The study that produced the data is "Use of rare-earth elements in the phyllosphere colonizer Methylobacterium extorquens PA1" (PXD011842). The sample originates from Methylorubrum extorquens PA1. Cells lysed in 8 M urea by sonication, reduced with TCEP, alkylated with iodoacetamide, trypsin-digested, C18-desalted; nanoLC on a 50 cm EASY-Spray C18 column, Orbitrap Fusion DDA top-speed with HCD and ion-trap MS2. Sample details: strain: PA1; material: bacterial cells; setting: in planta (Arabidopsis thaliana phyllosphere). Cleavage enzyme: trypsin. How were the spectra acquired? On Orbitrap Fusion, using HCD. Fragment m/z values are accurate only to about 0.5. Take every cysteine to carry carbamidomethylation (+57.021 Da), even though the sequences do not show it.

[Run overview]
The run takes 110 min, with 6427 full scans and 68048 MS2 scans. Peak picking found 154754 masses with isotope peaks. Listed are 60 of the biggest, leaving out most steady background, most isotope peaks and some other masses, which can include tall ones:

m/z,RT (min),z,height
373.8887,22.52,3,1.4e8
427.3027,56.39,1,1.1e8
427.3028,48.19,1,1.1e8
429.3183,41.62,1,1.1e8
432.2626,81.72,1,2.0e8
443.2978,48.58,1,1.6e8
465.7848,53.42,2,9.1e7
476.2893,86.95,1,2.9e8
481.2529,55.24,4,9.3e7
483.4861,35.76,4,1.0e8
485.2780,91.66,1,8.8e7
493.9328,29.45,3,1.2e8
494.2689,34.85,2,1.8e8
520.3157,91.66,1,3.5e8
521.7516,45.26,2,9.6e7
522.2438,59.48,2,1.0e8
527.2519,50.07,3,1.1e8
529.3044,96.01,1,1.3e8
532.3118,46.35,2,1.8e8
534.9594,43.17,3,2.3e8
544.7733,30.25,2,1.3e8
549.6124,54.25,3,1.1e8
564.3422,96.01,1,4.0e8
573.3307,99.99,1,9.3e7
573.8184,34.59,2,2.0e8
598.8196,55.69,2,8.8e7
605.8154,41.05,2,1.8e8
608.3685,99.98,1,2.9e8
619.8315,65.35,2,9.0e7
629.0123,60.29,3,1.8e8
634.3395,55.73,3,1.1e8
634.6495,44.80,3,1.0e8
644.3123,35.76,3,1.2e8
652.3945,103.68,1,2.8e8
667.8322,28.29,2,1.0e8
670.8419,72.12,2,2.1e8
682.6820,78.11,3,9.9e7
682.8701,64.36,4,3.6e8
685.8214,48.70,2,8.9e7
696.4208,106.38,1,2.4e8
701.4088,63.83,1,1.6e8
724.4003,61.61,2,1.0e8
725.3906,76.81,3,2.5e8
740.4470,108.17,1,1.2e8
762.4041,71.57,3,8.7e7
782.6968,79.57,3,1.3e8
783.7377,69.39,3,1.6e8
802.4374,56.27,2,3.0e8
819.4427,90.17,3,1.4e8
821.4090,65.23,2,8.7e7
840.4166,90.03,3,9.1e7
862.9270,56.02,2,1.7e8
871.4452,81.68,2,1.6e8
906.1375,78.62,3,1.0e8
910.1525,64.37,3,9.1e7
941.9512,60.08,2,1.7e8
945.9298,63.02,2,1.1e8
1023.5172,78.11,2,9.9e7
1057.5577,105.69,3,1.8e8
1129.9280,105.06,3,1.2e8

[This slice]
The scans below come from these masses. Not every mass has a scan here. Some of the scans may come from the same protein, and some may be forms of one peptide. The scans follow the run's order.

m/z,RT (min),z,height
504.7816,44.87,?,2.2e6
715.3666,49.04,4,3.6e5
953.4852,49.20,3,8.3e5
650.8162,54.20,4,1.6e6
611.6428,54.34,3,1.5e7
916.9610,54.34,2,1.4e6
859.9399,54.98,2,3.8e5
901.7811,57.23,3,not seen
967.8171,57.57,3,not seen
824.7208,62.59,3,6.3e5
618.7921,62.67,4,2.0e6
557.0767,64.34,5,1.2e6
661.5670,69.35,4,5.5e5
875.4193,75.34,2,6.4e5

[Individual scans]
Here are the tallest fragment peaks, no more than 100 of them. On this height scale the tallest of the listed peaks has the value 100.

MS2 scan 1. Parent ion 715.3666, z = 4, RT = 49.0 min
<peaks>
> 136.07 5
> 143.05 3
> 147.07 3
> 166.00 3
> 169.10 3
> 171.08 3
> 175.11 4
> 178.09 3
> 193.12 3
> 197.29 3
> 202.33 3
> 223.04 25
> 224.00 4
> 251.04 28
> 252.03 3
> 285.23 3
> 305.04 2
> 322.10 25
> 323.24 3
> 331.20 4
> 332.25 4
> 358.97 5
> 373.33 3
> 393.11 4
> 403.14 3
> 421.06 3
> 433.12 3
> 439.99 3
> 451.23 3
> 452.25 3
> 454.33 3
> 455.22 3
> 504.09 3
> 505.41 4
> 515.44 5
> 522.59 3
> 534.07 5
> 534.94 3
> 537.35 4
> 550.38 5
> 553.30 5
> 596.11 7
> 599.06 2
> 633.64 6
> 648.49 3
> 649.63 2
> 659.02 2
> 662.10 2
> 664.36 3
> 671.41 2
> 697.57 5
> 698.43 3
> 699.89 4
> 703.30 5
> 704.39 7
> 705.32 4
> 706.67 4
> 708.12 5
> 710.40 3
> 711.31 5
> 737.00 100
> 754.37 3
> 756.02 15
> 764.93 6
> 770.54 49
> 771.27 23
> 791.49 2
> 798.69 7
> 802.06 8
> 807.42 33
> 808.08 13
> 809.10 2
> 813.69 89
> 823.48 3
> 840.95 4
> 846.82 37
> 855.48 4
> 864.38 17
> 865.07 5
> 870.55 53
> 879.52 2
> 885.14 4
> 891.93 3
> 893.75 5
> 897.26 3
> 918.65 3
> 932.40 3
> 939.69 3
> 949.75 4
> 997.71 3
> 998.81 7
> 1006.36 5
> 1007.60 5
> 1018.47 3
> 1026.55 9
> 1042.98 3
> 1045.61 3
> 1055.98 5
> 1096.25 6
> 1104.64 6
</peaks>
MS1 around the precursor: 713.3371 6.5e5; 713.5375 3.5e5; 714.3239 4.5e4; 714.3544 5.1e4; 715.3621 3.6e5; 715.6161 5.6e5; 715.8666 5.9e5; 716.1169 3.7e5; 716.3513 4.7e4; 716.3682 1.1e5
Sequence: SYAVETPVNEQVNLREENVQVERR [firm, 99%]
Protein: DUF2382 domain-containing protein (BK022_02680, A0A1S1P4M4, Methylorubrum extorquens)
Fragment annotation:
* 737.00 = y18+++
* 813.69 = y20+++
* 870.55 = y22+++
* 770.54 = y19+++
* 846.82 = y21+++
* 251.04 = b2+
* 223.04 = a2+
* 322.10 = b3+
* 771.27 = y12++
* 864.38 = y22-H2O+++
* 136.07 = imm Y
* 550.38 = b5+
* 175.11 = y1+
* 331.20 = y2+

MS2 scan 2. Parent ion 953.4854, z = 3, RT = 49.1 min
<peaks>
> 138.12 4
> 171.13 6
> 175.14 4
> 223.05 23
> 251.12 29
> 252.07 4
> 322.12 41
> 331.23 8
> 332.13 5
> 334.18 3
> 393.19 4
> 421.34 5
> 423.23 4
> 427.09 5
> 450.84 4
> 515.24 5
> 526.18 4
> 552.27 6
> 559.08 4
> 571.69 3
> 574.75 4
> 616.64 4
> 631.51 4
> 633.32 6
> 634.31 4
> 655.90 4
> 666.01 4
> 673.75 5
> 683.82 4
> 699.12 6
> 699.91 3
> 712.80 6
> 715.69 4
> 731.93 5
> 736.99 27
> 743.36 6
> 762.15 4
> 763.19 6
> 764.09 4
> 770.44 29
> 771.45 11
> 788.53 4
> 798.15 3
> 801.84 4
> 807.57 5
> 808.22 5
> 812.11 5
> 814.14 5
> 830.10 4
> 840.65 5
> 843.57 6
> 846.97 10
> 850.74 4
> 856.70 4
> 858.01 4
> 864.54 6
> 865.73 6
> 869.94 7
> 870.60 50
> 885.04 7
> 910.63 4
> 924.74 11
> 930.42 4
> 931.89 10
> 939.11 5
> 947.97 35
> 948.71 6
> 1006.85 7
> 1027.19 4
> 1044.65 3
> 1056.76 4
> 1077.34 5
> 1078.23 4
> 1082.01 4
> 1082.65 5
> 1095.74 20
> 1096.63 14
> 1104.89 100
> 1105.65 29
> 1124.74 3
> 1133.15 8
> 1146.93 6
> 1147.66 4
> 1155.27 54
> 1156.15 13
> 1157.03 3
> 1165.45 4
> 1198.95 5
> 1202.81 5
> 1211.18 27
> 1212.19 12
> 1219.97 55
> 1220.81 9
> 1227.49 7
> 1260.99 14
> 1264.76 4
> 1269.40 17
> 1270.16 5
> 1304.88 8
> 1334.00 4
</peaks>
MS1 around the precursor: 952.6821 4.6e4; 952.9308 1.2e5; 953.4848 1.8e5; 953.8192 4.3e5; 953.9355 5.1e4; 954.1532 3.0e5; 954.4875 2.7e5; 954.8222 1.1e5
The same neutral mass as scan 1, in a different charge state and at about the same time. Recurring here: that scan's b2+, b3+, y1+, y2+, y18+++, y19+++ and y22+++.
Sequence: SYAVETPVNEQVNLREENVQVERR [firm, 99%]
Protein: DUF2382 domain-containing protein (BK022_02680, A0A1S1P4M4, Methylorubrum extorquens)
Fragment annotation:
* 1104.89 = y18++
* 1219.97 = y20++
* 1155.27 = y19++
* 870.60 = y22+++
* 322.12 = b3+
* 770.44 = y19+++
* 251.12 = b2+
* 736.99 = y18+++
* 223.05 = a2+
* 1095.74 = y18-H2O++
* 1269.40 = y21++
* 924.74 = y23+++
* 331.23 = y2+
* 1304.88 = y22++
* 885.04 = y14++
* 421.34 = b4+
* 175.14 = y1+
* 1264.76 = b22++

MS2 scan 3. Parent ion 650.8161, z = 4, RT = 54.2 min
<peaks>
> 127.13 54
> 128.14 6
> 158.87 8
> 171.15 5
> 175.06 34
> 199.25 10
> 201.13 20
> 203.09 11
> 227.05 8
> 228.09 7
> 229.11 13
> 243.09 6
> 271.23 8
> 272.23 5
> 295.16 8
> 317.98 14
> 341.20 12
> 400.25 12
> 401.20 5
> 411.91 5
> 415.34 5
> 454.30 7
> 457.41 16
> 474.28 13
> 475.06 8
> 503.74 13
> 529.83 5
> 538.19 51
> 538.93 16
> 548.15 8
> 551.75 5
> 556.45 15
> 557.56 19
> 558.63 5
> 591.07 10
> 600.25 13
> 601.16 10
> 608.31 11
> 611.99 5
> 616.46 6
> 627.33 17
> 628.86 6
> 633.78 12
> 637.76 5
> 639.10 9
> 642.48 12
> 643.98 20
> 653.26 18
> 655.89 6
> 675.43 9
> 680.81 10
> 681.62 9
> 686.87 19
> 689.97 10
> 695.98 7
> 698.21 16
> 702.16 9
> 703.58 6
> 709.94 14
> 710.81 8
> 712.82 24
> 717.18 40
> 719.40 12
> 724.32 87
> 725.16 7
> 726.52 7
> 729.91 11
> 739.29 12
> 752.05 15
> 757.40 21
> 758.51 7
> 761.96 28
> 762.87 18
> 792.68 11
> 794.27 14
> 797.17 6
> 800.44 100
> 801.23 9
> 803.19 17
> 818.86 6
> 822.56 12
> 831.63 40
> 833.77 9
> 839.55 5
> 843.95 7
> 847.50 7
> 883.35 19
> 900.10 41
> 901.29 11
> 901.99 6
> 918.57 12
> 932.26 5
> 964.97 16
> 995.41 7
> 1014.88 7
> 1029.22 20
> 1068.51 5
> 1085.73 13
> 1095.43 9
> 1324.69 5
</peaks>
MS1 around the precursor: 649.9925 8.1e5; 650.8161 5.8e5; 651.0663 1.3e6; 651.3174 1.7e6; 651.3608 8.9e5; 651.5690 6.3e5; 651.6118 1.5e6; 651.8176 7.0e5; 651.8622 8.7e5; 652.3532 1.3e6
Sequence: AMDILEEHGSVDLDEREATWRK [firm, 99%]
Protein: DUF2382 domain-containing protein (BK022_02680, A0A1S1P4M4, Methylorubrum extorquens)
Fragment annotation:
* 800.44 = y20+++
* 724.32 = y18+++
* 538.19 = y8++
* 900.10 = y15++
* 831.63 = y14++
* 175.06 = a2+
* 761.96 = y19+++
* 1029.22 = y17++
* 803.19 = y13++
* 709.94 = y11++
* 317.98 = b3+
* 1085.73 = y18++
* 822.56 = y14-H2O++
* 203.09 = b2+

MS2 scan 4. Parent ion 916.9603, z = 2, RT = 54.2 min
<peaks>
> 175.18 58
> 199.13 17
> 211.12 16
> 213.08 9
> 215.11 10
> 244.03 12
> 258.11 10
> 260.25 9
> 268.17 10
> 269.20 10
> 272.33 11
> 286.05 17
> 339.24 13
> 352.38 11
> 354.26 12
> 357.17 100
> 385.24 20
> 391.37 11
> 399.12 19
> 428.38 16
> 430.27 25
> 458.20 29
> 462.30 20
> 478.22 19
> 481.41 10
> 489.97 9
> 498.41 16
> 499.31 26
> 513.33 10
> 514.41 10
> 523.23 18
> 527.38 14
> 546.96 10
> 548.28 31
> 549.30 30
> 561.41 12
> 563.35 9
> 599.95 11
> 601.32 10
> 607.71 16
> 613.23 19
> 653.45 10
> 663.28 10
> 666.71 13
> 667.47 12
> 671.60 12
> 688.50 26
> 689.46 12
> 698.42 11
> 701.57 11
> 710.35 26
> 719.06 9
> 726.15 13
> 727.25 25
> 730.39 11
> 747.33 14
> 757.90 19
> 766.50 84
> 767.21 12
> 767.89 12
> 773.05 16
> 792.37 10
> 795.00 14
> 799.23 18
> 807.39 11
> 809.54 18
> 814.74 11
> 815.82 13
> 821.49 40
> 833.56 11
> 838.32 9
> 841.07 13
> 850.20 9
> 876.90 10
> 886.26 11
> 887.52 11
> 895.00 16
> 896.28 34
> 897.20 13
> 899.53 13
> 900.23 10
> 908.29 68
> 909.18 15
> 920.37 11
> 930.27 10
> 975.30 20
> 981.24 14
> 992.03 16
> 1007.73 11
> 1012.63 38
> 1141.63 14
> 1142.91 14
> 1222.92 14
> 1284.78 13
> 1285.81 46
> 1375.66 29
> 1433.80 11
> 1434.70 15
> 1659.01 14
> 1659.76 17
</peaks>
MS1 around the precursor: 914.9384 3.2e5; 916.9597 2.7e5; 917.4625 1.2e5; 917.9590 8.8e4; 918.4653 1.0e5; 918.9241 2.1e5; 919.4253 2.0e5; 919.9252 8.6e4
Sequence: SVDRPVTAADEALFADR [firm, 98%]
Protein: DUF2382 domain-containing protein (BK022_02680, A0A1S1P4M4, Methylorubrum extorquens)
Fragment annotation:
* 766.50 = y14++
* 908.29 = p-H2O++
* 175.18 = y1+
* 821.49 = y7+
* 1012.63 = b10+
* 458.20 = b4+
* 1375.66 = y13+
* 688.50 = y13++
* 430.27 = a4+
* 809.54 = b8-NH3+
* 527.38 = a5+
* 1659.01 = b16+
* 1141.63 = b11+
* 1007.73 = y9+

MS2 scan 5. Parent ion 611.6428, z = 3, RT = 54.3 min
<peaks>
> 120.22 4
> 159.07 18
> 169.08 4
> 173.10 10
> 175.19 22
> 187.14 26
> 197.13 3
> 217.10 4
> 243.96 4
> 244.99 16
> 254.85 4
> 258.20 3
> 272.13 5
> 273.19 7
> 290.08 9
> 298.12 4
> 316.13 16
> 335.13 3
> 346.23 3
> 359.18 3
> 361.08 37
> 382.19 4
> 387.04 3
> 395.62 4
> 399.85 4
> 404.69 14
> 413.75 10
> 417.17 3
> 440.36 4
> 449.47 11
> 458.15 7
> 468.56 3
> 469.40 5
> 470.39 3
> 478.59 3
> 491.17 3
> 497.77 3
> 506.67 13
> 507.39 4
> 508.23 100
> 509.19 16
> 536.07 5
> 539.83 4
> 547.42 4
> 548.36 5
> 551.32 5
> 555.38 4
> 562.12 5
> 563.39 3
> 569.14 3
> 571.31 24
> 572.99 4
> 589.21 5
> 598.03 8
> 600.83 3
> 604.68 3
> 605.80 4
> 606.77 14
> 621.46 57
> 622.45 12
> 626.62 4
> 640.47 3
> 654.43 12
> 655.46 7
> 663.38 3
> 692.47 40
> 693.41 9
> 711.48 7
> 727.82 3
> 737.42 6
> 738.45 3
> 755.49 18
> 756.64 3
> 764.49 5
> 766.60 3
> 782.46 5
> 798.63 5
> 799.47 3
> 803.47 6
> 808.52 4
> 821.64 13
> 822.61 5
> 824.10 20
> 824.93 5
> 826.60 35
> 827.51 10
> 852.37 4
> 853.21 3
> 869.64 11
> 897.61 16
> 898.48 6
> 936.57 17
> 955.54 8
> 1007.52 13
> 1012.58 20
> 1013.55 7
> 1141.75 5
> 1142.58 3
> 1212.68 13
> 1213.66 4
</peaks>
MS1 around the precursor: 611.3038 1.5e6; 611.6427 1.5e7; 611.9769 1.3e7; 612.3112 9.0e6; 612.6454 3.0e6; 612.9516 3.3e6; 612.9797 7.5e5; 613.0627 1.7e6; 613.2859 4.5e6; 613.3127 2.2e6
Same neutral mass as scan 4, at another charge and at about the same time. Shared peaks include that scan's b10+, b11+, y1+, y9+ and y14++.
Sequence: SVDRPVTAADEALFADR [firm, 99%]
Protein: DUF2382 domain-containing protein (BK022_02680, A0A1S1P4M4, Methylorubrum extorquens)
Fragment annotation:
* 508.23 = y4+
* 621.46 = y5+
* 692.47 = y6+
* 361.08 = y3+
* 826.60 = b8+
* 187.14 = b2+
* 571.31 = b11++
* 175.19 = y1+
* 1012.58 = b10+
* 824.10 = y15++
* 755.49 = b7+
* 936.57 = y8+
* 509.19 = y4+ 13C
* 897.61 = b9+
* 606.77 = b12++
* 1212.68 = b12+
* 1007.52 = y9+
* 506.67 = b10++
* 821.64 = y7+ or b16-NH3++
* 654.43 = b6+
* 622.45 = y5+ 13C
* 449.47 = b9++
* 827.51 = b8+ 13C
* 413.75 = b8++
* 290.08 = y2+
* 693.41 = y6+ 13C
* 1013.55 = b10+ 13C
* 273.19 = y2-NH3+
* 898.48 = b9+ 13C
* 803.47 = y7-H2O+
* 1141.75 = b11+
* 120.22 = imm F
* 539.83 = y10++
* 555.38 = b5+
* 808.52 = b8-H2O+
* 1213.66 = b12+ 13C
* 1142.58 = b11+ 13C
* 766.60 = y14++
* 756.64 = b7+ 13C
* 663.38 = b13++

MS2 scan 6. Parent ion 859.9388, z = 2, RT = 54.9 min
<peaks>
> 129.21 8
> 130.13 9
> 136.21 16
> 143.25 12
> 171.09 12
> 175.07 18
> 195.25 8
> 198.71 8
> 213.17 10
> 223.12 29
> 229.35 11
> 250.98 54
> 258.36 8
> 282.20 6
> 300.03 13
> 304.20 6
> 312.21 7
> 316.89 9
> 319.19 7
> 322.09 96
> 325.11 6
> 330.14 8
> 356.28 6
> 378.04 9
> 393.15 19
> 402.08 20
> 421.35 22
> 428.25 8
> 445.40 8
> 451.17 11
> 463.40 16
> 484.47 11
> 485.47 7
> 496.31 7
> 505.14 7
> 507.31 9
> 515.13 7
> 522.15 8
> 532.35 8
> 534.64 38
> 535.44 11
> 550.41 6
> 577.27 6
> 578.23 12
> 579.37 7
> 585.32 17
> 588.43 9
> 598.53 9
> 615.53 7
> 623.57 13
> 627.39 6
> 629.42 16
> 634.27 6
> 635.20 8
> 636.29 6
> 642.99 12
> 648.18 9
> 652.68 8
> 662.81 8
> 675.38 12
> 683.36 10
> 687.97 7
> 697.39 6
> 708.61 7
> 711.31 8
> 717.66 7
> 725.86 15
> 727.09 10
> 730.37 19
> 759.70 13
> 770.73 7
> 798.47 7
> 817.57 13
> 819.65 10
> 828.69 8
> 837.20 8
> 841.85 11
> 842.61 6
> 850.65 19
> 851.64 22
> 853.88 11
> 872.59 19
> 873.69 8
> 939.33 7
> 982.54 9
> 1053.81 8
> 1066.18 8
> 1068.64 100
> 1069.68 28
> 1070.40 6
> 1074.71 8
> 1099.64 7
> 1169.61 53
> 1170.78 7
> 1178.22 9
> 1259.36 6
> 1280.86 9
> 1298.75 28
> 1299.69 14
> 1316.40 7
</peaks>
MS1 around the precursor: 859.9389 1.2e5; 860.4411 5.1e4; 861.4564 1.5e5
Compared with scan 2, the neutral mass is about 1139.57 Da lighter. Recurring here: that scan's b2+, b3+, b4+ and y1+. Moved by the same mass, divided by the ion's charge: that scan's y18++ to 534.64 (y9++ here), y19++ to 585.32 (y10++ here).
Sequence: SYAVETPVNEQVNLR [firm, 99%]
Protein: DUF2382 domain-containing protein (BK022_02680, A0A1S1P4M4, Methylorubrum extorquens)
Fragment annotation:
* 1068.64 = y9+
* 322.09 = b3+
* 250.98 = b2+
* 1169.61 = y10+
* 534.64 = y9++
* 223.12 = a2+
* 1298.75 = y11+
* 1069.68 = y9+ 13C
* 421.35 = b4+
* 402.08 = y3+
* 872.59 = y7+
* 730.37 = b7-H2O+
* 393.15 = a4+
* 175.07 = y1+
* 585.32 = y10++
* 136.21 = imm Y
* 629.42 = y5+
* 873.69 = y7+ 13C
* 532.35 = b5-H2O+
* 522.15 = a5+
* 1170.78 = y10+ 13C
* 550.41 = b5+
* 304.20 = b3-H2O+

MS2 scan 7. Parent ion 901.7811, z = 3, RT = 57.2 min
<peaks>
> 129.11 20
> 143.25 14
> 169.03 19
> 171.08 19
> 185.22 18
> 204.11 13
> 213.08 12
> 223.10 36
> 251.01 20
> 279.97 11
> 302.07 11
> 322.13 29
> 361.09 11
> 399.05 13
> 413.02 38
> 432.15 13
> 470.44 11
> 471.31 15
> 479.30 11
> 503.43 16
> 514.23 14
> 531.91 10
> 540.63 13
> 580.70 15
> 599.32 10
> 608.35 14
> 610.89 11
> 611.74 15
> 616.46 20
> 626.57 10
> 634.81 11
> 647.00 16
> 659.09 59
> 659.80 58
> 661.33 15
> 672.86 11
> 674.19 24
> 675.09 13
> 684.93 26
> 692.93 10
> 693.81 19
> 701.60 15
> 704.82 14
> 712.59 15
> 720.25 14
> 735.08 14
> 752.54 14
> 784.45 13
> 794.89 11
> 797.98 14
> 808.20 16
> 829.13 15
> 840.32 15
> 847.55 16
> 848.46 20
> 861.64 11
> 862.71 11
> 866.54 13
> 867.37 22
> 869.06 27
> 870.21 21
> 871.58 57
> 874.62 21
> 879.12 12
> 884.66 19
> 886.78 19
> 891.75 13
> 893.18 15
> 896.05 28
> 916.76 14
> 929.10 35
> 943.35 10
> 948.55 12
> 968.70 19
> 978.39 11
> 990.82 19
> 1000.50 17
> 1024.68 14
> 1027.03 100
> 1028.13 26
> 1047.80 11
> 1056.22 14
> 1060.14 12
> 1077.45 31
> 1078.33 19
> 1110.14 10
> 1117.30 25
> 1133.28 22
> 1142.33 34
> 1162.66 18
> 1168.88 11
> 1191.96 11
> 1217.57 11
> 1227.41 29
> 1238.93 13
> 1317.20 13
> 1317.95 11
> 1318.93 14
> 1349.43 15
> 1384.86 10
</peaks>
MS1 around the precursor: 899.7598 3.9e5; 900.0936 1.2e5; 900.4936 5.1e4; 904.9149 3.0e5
Against scan 2, this peptide measures about 155.11 Da lighter. Recurring here: scan 2's b2+ and b3+. Moved by the same mass, divided by the ion's charge: scan 2's y18++ to 1027.03 (y17++ here), y19++ to 1077.45 (y18++ here), y20++ to 1142.33 (y19++ here), y22++ to 1227.41 (y21++ here).
Sequence: SYAVETPVNEQVNLREEN[Deamidated]VQVER [tentative, 60%]; else SYAVETPVNEQVNLREENVQ[Deamidated]VER [speculative, 15%]; else SYAVETPVN[Deamidated]EQVNLREENVQVER [speculative, 15%]; else SYAVETPVNEQVN[Deamidated]LREENVQVER [speculative, 5%]
Localization is not certain.
Protein: DUF2382 domain-containing protein (BK022_02680, A0A1S1P4M4, Methylorubrum extorquens)
Fragment annotation (top candidate):
* 1027.03 = y17++
* 659.09 = b12++
* 871.58 = y14++
* 223.10 = a2+
* 929.10 = y15++
* 1142.33 = y19++
* 1077.45 = y18++
* 322.13 = b3+
* 1227.41 = y21++
* 896.05 = p-H2O+++
* 251.01 = b2+
* 693.81 = y11++
* 847.55 = b8+
* 514.23 = y4-NH3+
* 978.39 = y16++
* 943.35 = b9-H2O+

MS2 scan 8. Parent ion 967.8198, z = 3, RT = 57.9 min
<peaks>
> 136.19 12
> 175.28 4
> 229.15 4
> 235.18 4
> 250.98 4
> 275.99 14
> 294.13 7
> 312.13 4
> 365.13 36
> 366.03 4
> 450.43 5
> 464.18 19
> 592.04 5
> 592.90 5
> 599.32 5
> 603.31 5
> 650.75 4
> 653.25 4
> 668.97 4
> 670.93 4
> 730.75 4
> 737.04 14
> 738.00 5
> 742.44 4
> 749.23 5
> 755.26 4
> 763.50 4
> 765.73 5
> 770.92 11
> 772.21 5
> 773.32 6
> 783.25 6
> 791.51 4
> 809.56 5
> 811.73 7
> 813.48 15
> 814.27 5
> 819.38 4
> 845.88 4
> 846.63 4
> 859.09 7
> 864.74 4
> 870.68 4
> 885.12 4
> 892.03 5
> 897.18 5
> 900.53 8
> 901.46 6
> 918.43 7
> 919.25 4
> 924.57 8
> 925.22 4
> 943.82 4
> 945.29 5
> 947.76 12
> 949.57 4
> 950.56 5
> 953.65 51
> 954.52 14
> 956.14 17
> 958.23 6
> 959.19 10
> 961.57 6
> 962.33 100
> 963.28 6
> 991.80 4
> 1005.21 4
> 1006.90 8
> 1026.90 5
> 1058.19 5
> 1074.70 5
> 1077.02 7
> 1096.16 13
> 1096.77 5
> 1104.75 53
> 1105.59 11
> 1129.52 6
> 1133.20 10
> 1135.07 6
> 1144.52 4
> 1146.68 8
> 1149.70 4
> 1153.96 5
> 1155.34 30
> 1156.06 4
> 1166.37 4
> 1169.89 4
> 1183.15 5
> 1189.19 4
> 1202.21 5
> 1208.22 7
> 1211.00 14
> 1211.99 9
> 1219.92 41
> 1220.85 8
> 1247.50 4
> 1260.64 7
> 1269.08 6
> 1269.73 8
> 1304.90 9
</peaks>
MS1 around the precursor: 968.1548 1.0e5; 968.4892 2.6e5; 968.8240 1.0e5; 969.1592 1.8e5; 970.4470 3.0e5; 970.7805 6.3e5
Against scan 1, this peptide measures about 43.00 Da heavier. Shared peaks include scan 1's y18+++ and y20+++. Moved by the same mass: that scan's b2+ to 294.13, b3+ to 365.13.
Sequence: [Carbamyl]-SYAVETPVNEQVNLREENVQVERR [good, 90%]
Protein: DUF2382 domain-containing protein (BK022_02680, A0A1S1P4M4, Methylorubrum extorquens)
Fragment annotation:
* 1104.75 = y18++
* 1219.92 = y20++
* 365.13 = b3+
* 1155.34 = y19++
* 464.18 = b4+
* 813.48 = y20+++
* 275.99 = b2-H2O+
* 1211.00 = y20-H2O++ or y20-NH3++
* 737.04 = y18+++
* 136.19 = imm Y
* 1304.90 = y22++
* 1006.90 = y16++
* 924.57 = y23+++
* 900.53 = y7+
* 294.13 = b2+
* 773.32 = b7-H2O+
* 949.57 = y15++
* 885.12 = y14++
* 366.03 = b3+ 13C

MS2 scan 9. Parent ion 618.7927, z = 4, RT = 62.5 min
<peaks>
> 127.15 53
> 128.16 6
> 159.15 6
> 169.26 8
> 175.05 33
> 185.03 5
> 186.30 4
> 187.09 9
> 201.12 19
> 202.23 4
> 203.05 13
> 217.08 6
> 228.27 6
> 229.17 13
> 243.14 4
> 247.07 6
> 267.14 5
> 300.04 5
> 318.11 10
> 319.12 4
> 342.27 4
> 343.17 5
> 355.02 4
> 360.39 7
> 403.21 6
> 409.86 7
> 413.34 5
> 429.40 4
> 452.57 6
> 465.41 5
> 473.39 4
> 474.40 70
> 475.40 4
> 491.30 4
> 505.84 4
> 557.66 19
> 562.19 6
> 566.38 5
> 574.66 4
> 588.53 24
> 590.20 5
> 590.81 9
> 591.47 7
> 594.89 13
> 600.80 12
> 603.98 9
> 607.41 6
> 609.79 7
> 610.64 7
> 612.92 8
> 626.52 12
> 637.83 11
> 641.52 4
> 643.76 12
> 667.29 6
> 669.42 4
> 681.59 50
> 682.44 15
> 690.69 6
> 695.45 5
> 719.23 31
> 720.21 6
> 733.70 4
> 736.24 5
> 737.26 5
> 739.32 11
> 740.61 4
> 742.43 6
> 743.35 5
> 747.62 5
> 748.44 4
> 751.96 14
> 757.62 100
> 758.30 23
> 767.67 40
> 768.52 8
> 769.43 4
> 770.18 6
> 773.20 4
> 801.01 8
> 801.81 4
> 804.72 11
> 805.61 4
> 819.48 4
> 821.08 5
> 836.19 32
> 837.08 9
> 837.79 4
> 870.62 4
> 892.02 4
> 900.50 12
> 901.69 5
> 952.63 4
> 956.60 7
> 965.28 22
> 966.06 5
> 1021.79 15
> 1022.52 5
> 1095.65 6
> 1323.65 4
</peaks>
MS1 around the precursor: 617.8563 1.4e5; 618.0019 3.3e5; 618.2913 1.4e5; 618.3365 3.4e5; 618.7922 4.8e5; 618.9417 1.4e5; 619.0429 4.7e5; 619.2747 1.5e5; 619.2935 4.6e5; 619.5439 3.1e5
Compared with scan 3, this peptide measures about 128.09 Da lighter. The peaks in common include that scan's b2+ and b3+. Moved by the same mass, divided by the ion's charge: that scan's y8++ to 474.40 (y7++ here), y13++ to 739.32 (y12++ here), y14++ to 767.67 (y13++ here), y15++ to 836.19 (y14++ here), y17++ to 965.28 (y16++ here).
Sequence: AMDILEEHGSVDLDEREATWR [firm, 99%]
Protein: DUF2382 domain-containing protein (BK022_02680, A0A1S1P4M4, Methylorubrum extorquens)
Fragment annotation:
* 757.62 = y19+++
* 474.40 = y7++
* 681.59 = y17+++
* 767.67 = y13++
* 175.05 = y1+ or a2+
* 836.19 = y14++
* 719.23 = y18+++
* 588.53 = y9++
* 758.30 = y13-H2O++
* 965.28 = y16++
* 557.66 = y14+++
* 1021.79 = y17++
* 203.05 = b2+
* 643.76 = y16+++
* 900.50 = y15++
* 600.80 = y15+++
* 739.32 = y12++
* 318.11 = b3+
* 159.15 = imm W
* 695.45 = y11++
* 185.03 = b2-H2O+

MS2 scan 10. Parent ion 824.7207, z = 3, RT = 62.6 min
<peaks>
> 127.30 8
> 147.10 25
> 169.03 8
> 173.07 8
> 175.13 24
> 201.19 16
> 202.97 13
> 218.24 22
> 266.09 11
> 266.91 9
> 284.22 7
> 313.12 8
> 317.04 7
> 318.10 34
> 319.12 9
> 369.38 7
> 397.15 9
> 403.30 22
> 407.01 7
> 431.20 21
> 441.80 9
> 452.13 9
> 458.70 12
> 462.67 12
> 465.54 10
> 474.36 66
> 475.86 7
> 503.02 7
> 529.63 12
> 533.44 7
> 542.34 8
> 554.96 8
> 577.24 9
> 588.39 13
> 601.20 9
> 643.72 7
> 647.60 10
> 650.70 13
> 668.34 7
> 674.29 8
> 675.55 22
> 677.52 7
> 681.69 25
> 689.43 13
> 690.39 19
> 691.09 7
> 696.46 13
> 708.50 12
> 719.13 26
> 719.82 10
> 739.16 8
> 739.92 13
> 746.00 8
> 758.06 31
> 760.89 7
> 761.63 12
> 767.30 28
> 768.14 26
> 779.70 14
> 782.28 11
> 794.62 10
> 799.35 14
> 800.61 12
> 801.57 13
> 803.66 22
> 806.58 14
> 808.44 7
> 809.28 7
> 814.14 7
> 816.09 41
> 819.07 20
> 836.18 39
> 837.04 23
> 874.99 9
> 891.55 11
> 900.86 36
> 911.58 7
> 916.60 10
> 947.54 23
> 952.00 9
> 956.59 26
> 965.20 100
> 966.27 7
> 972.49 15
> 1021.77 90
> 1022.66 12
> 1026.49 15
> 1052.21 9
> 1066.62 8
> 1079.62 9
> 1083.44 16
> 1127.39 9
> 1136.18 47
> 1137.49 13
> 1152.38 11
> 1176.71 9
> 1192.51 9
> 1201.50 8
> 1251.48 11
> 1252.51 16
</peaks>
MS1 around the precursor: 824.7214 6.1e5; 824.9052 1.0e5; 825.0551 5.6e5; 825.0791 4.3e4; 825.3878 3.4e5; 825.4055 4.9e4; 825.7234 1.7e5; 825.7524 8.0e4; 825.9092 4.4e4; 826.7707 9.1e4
Same neutral mass as scan 9, in a different charge state and at about the same time. Recurring here: that scan's y9++, y12++, y13++, y14++, y15++, y16++, y16+++ and y17++.
Sequence: AMDILEEHGSVDLDEREATWR [firm, 99%]
Protein: DUF2382 domain-containing protein (BK022_02680, A0A1S1P4M4, Methylorubrum extorquens)
Fragment annotation:
* 965.20 = y16++
* 1021.77 = y17++
* 474.36 = y7++
* 836.18 = y14++
* 900.86 = y15++
* 318.10 = b3+
* 767.30 = y13++
* 175.13 = y1+
* 947.54 = y7+
* 431.20 = b4+
* 1083.44 = b10+
* 588.39 = y9++
* 202.97 = b2+
* 542.34 = b10++
* 739.16 = y12++
* 643.72 = y16+++

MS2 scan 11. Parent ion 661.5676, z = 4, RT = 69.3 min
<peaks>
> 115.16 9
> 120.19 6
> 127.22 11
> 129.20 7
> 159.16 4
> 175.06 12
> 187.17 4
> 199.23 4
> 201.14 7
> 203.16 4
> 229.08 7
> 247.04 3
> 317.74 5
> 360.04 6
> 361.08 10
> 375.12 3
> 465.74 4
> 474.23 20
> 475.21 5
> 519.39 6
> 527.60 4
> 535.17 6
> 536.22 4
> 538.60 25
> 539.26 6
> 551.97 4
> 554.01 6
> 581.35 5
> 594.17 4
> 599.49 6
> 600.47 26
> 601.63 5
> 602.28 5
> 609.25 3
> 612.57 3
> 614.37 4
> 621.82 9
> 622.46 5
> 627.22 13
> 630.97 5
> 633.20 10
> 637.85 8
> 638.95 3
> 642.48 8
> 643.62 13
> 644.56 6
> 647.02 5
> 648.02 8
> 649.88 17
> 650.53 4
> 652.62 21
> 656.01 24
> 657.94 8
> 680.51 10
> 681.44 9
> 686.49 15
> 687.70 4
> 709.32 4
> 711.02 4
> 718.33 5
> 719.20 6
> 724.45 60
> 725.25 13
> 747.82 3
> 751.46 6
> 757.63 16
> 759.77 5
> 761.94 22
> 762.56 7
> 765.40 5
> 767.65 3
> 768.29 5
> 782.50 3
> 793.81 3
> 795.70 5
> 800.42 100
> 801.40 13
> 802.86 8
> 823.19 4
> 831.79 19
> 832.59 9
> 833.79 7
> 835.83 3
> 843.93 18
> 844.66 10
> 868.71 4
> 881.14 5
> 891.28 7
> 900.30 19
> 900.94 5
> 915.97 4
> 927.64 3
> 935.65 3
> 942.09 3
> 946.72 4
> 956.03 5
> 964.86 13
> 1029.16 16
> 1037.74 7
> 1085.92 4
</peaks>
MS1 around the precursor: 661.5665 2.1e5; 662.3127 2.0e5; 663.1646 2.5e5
Relative to scan 3, the neutral mass is about 43.01 Da heavier. Recurring here: scan 3's y8++, y14++, y15++, y17++, y18+++, y19+++ and y20+++. Shifted by that mass: scan 3's b3+ to 361.08.
Sequence: [Carbamyl]-AMDILEEHGSVDLDEREATWRK [fair, 80%]
Protein: DUF2382 domain-containing protein (BK022_02680, A0A1S1P4M4, Methylorubrum extorquens), if the peptide is right
Fragment annotation:
* 800.42 = y20+++
* 724.45 = y18+++
* 600.47 = y15+++
* 538.60 = y8++
* 761.94 = y19+++
* 652.62 = y10++
* 474.23 = b4+
* 900.30 = y15++
* 831.79 = y14++
* 843.93 = y21+++
* 1029.16 = y17++
* 686.49 = y17+++
* 964.86 = y16++
* 361.08 = b3+
* 115.16 = b1+
* 475.21 = b4+ 13C
* 159.16 = imm W

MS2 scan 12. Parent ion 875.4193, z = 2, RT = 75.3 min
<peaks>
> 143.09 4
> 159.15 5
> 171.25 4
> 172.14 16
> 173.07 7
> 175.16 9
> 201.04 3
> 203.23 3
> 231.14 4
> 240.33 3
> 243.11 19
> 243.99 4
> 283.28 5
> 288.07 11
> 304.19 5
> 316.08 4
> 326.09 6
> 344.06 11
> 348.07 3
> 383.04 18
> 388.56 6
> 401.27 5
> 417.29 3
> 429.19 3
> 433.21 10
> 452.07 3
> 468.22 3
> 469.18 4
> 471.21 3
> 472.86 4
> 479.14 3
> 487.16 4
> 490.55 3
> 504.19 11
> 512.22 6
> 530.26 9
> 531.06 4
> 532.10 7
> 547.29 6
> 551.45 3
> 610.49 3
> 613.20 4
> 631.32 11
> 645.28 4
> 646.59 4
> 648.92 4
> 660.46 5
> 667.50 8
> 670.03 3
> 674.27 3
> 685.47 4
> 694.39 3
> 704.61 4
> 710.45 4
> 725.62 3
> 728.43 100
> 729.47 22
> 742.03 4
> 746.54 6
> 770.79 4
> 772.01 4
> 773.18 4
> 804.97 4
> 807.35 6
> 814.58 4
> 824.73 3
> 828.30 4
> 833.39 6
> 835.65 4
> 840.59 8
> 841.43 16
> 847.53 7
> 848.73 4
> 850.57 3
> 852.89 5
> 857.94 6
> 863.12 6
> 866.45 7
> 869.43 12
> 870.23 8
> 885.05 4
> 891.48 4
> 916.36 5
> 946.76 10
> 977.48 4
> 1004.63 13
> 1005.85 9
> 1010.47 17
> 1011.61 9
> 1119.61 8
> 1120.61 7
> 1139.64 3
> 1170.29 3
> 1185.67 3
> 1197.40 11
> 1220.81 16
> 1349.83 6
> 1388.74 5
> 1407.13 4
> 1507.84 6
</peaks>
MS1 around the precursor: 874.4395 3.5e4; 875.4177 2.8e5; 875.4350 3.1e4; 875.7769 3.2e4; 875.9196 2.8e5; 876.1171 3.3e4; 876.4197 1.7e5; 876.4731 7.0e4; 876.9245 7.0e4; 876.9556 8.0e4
Sequence: [Carbamyl]-GAATGETDYIPVVEER [good, 90%]
Protein: DUF2382 domain-containing protein (BK022_02680, A0A1S1P4M4, Methylorubrum extorquens)
Fragment annotation:
* 728.43 = y6+
* 729.47 = y6+ 13C
* 243.11 = b3+
* 1220.81 = y10+
* 841.43 = y7+
* 172.14 = b2+
* 1004.63 = y8+
* 631.32 = b7+ or y5+
* 344.06 = b4+
* 433.21 = y3+
* 530.26 = b6+
* 175.16 = y1+
* 1119.61 = y9+
* 866.45 = p-H2O++
* 1120.61 = y9+ 13C
* 1349.83 = y11+
* 326.09 = b4-H2O+
* 1507.84 = y13+
* 512.22 = b6-H2O+
* 401.27 = b5+
* 1388.74 = y12-H2O+
* 304.19 = y2+
* 710.45 = y6-H2O+
* 891.48 = b9-H2O+
* 613.20 = b7-H2O+
* 531.06 = b6+ 13C

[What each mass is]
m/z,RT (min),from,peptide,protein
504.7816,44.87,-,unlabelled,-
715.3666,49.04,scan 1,SYAVETPVNEQVNLREENVQVERR,DUF2382 domain-containing protein (A0A1S1P4M4)
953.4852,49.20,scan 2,SYAVETPVNEQVNLREENVQVERR,DUF2382 domain-containing protein (A0A1S1P4M4)
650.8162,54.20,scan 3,AMDILEEHGSVDLDEREATWRK,DUF2382 domain-containing protein (A0A1S1P4M4)
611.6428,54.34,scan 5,SVDRPVTAADEALFADR,DUF2382 domain-containing protein (A0A1S1P4M4)
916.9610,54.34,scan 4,SVDRPVTAADEALFADR,DUF2382 domain-containing protein (A0A1S1P4M4)
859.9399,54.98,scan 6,SYAVETPVNEQVNLR,DUF2382 domain-containing protein (A0A1S1P4M4)
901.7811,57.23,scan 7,SYAVETPVNEQVNLREEN[Deamidated]VQVER (site uncertain),DUF2382 domain-containing protein (A0A1S1P4M4)
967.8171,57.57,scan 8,[Carbamyl]-SYAVETPVNEQVNLREENVQVERR,DUF2382 domain-containing protein (A0A1S1P4M4)
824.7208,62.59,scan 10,AMDILEEHGSVDLDEREATWR,DUF2382 domain-containing protein (A0A1S1P4M4)
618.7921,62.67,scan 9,AMDILEEHGSVDLDEREATWR,DUF2382 domain-containing protein (A0A1S1P4M4)
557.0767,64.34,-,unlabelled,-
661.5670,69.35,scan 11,[Carbamyl]-AMDILEEHGSVDLDEREATWRK (uncertain),"DUF2382 domain-containing protein (A0A1S1P4M4), if the peptide is right"
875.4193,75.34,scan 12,[Carbamyl]-GAATGETDYIPVVEER,DUF2382 domain-containing protein (A0A1S1P4M4)

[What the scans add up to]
- Scans 1, 2, 3, 4, 5, 6, 7, 8, 9, 10 and 12: 7 peptides of DUF2382 domain-containing protein (BK022_02680, A0A1S1P4M4, Methylorubrum extorquens). These scans cover residues 98-119, 157-172 and 189-229 of its 294 residues. Scan 11 may belong here too.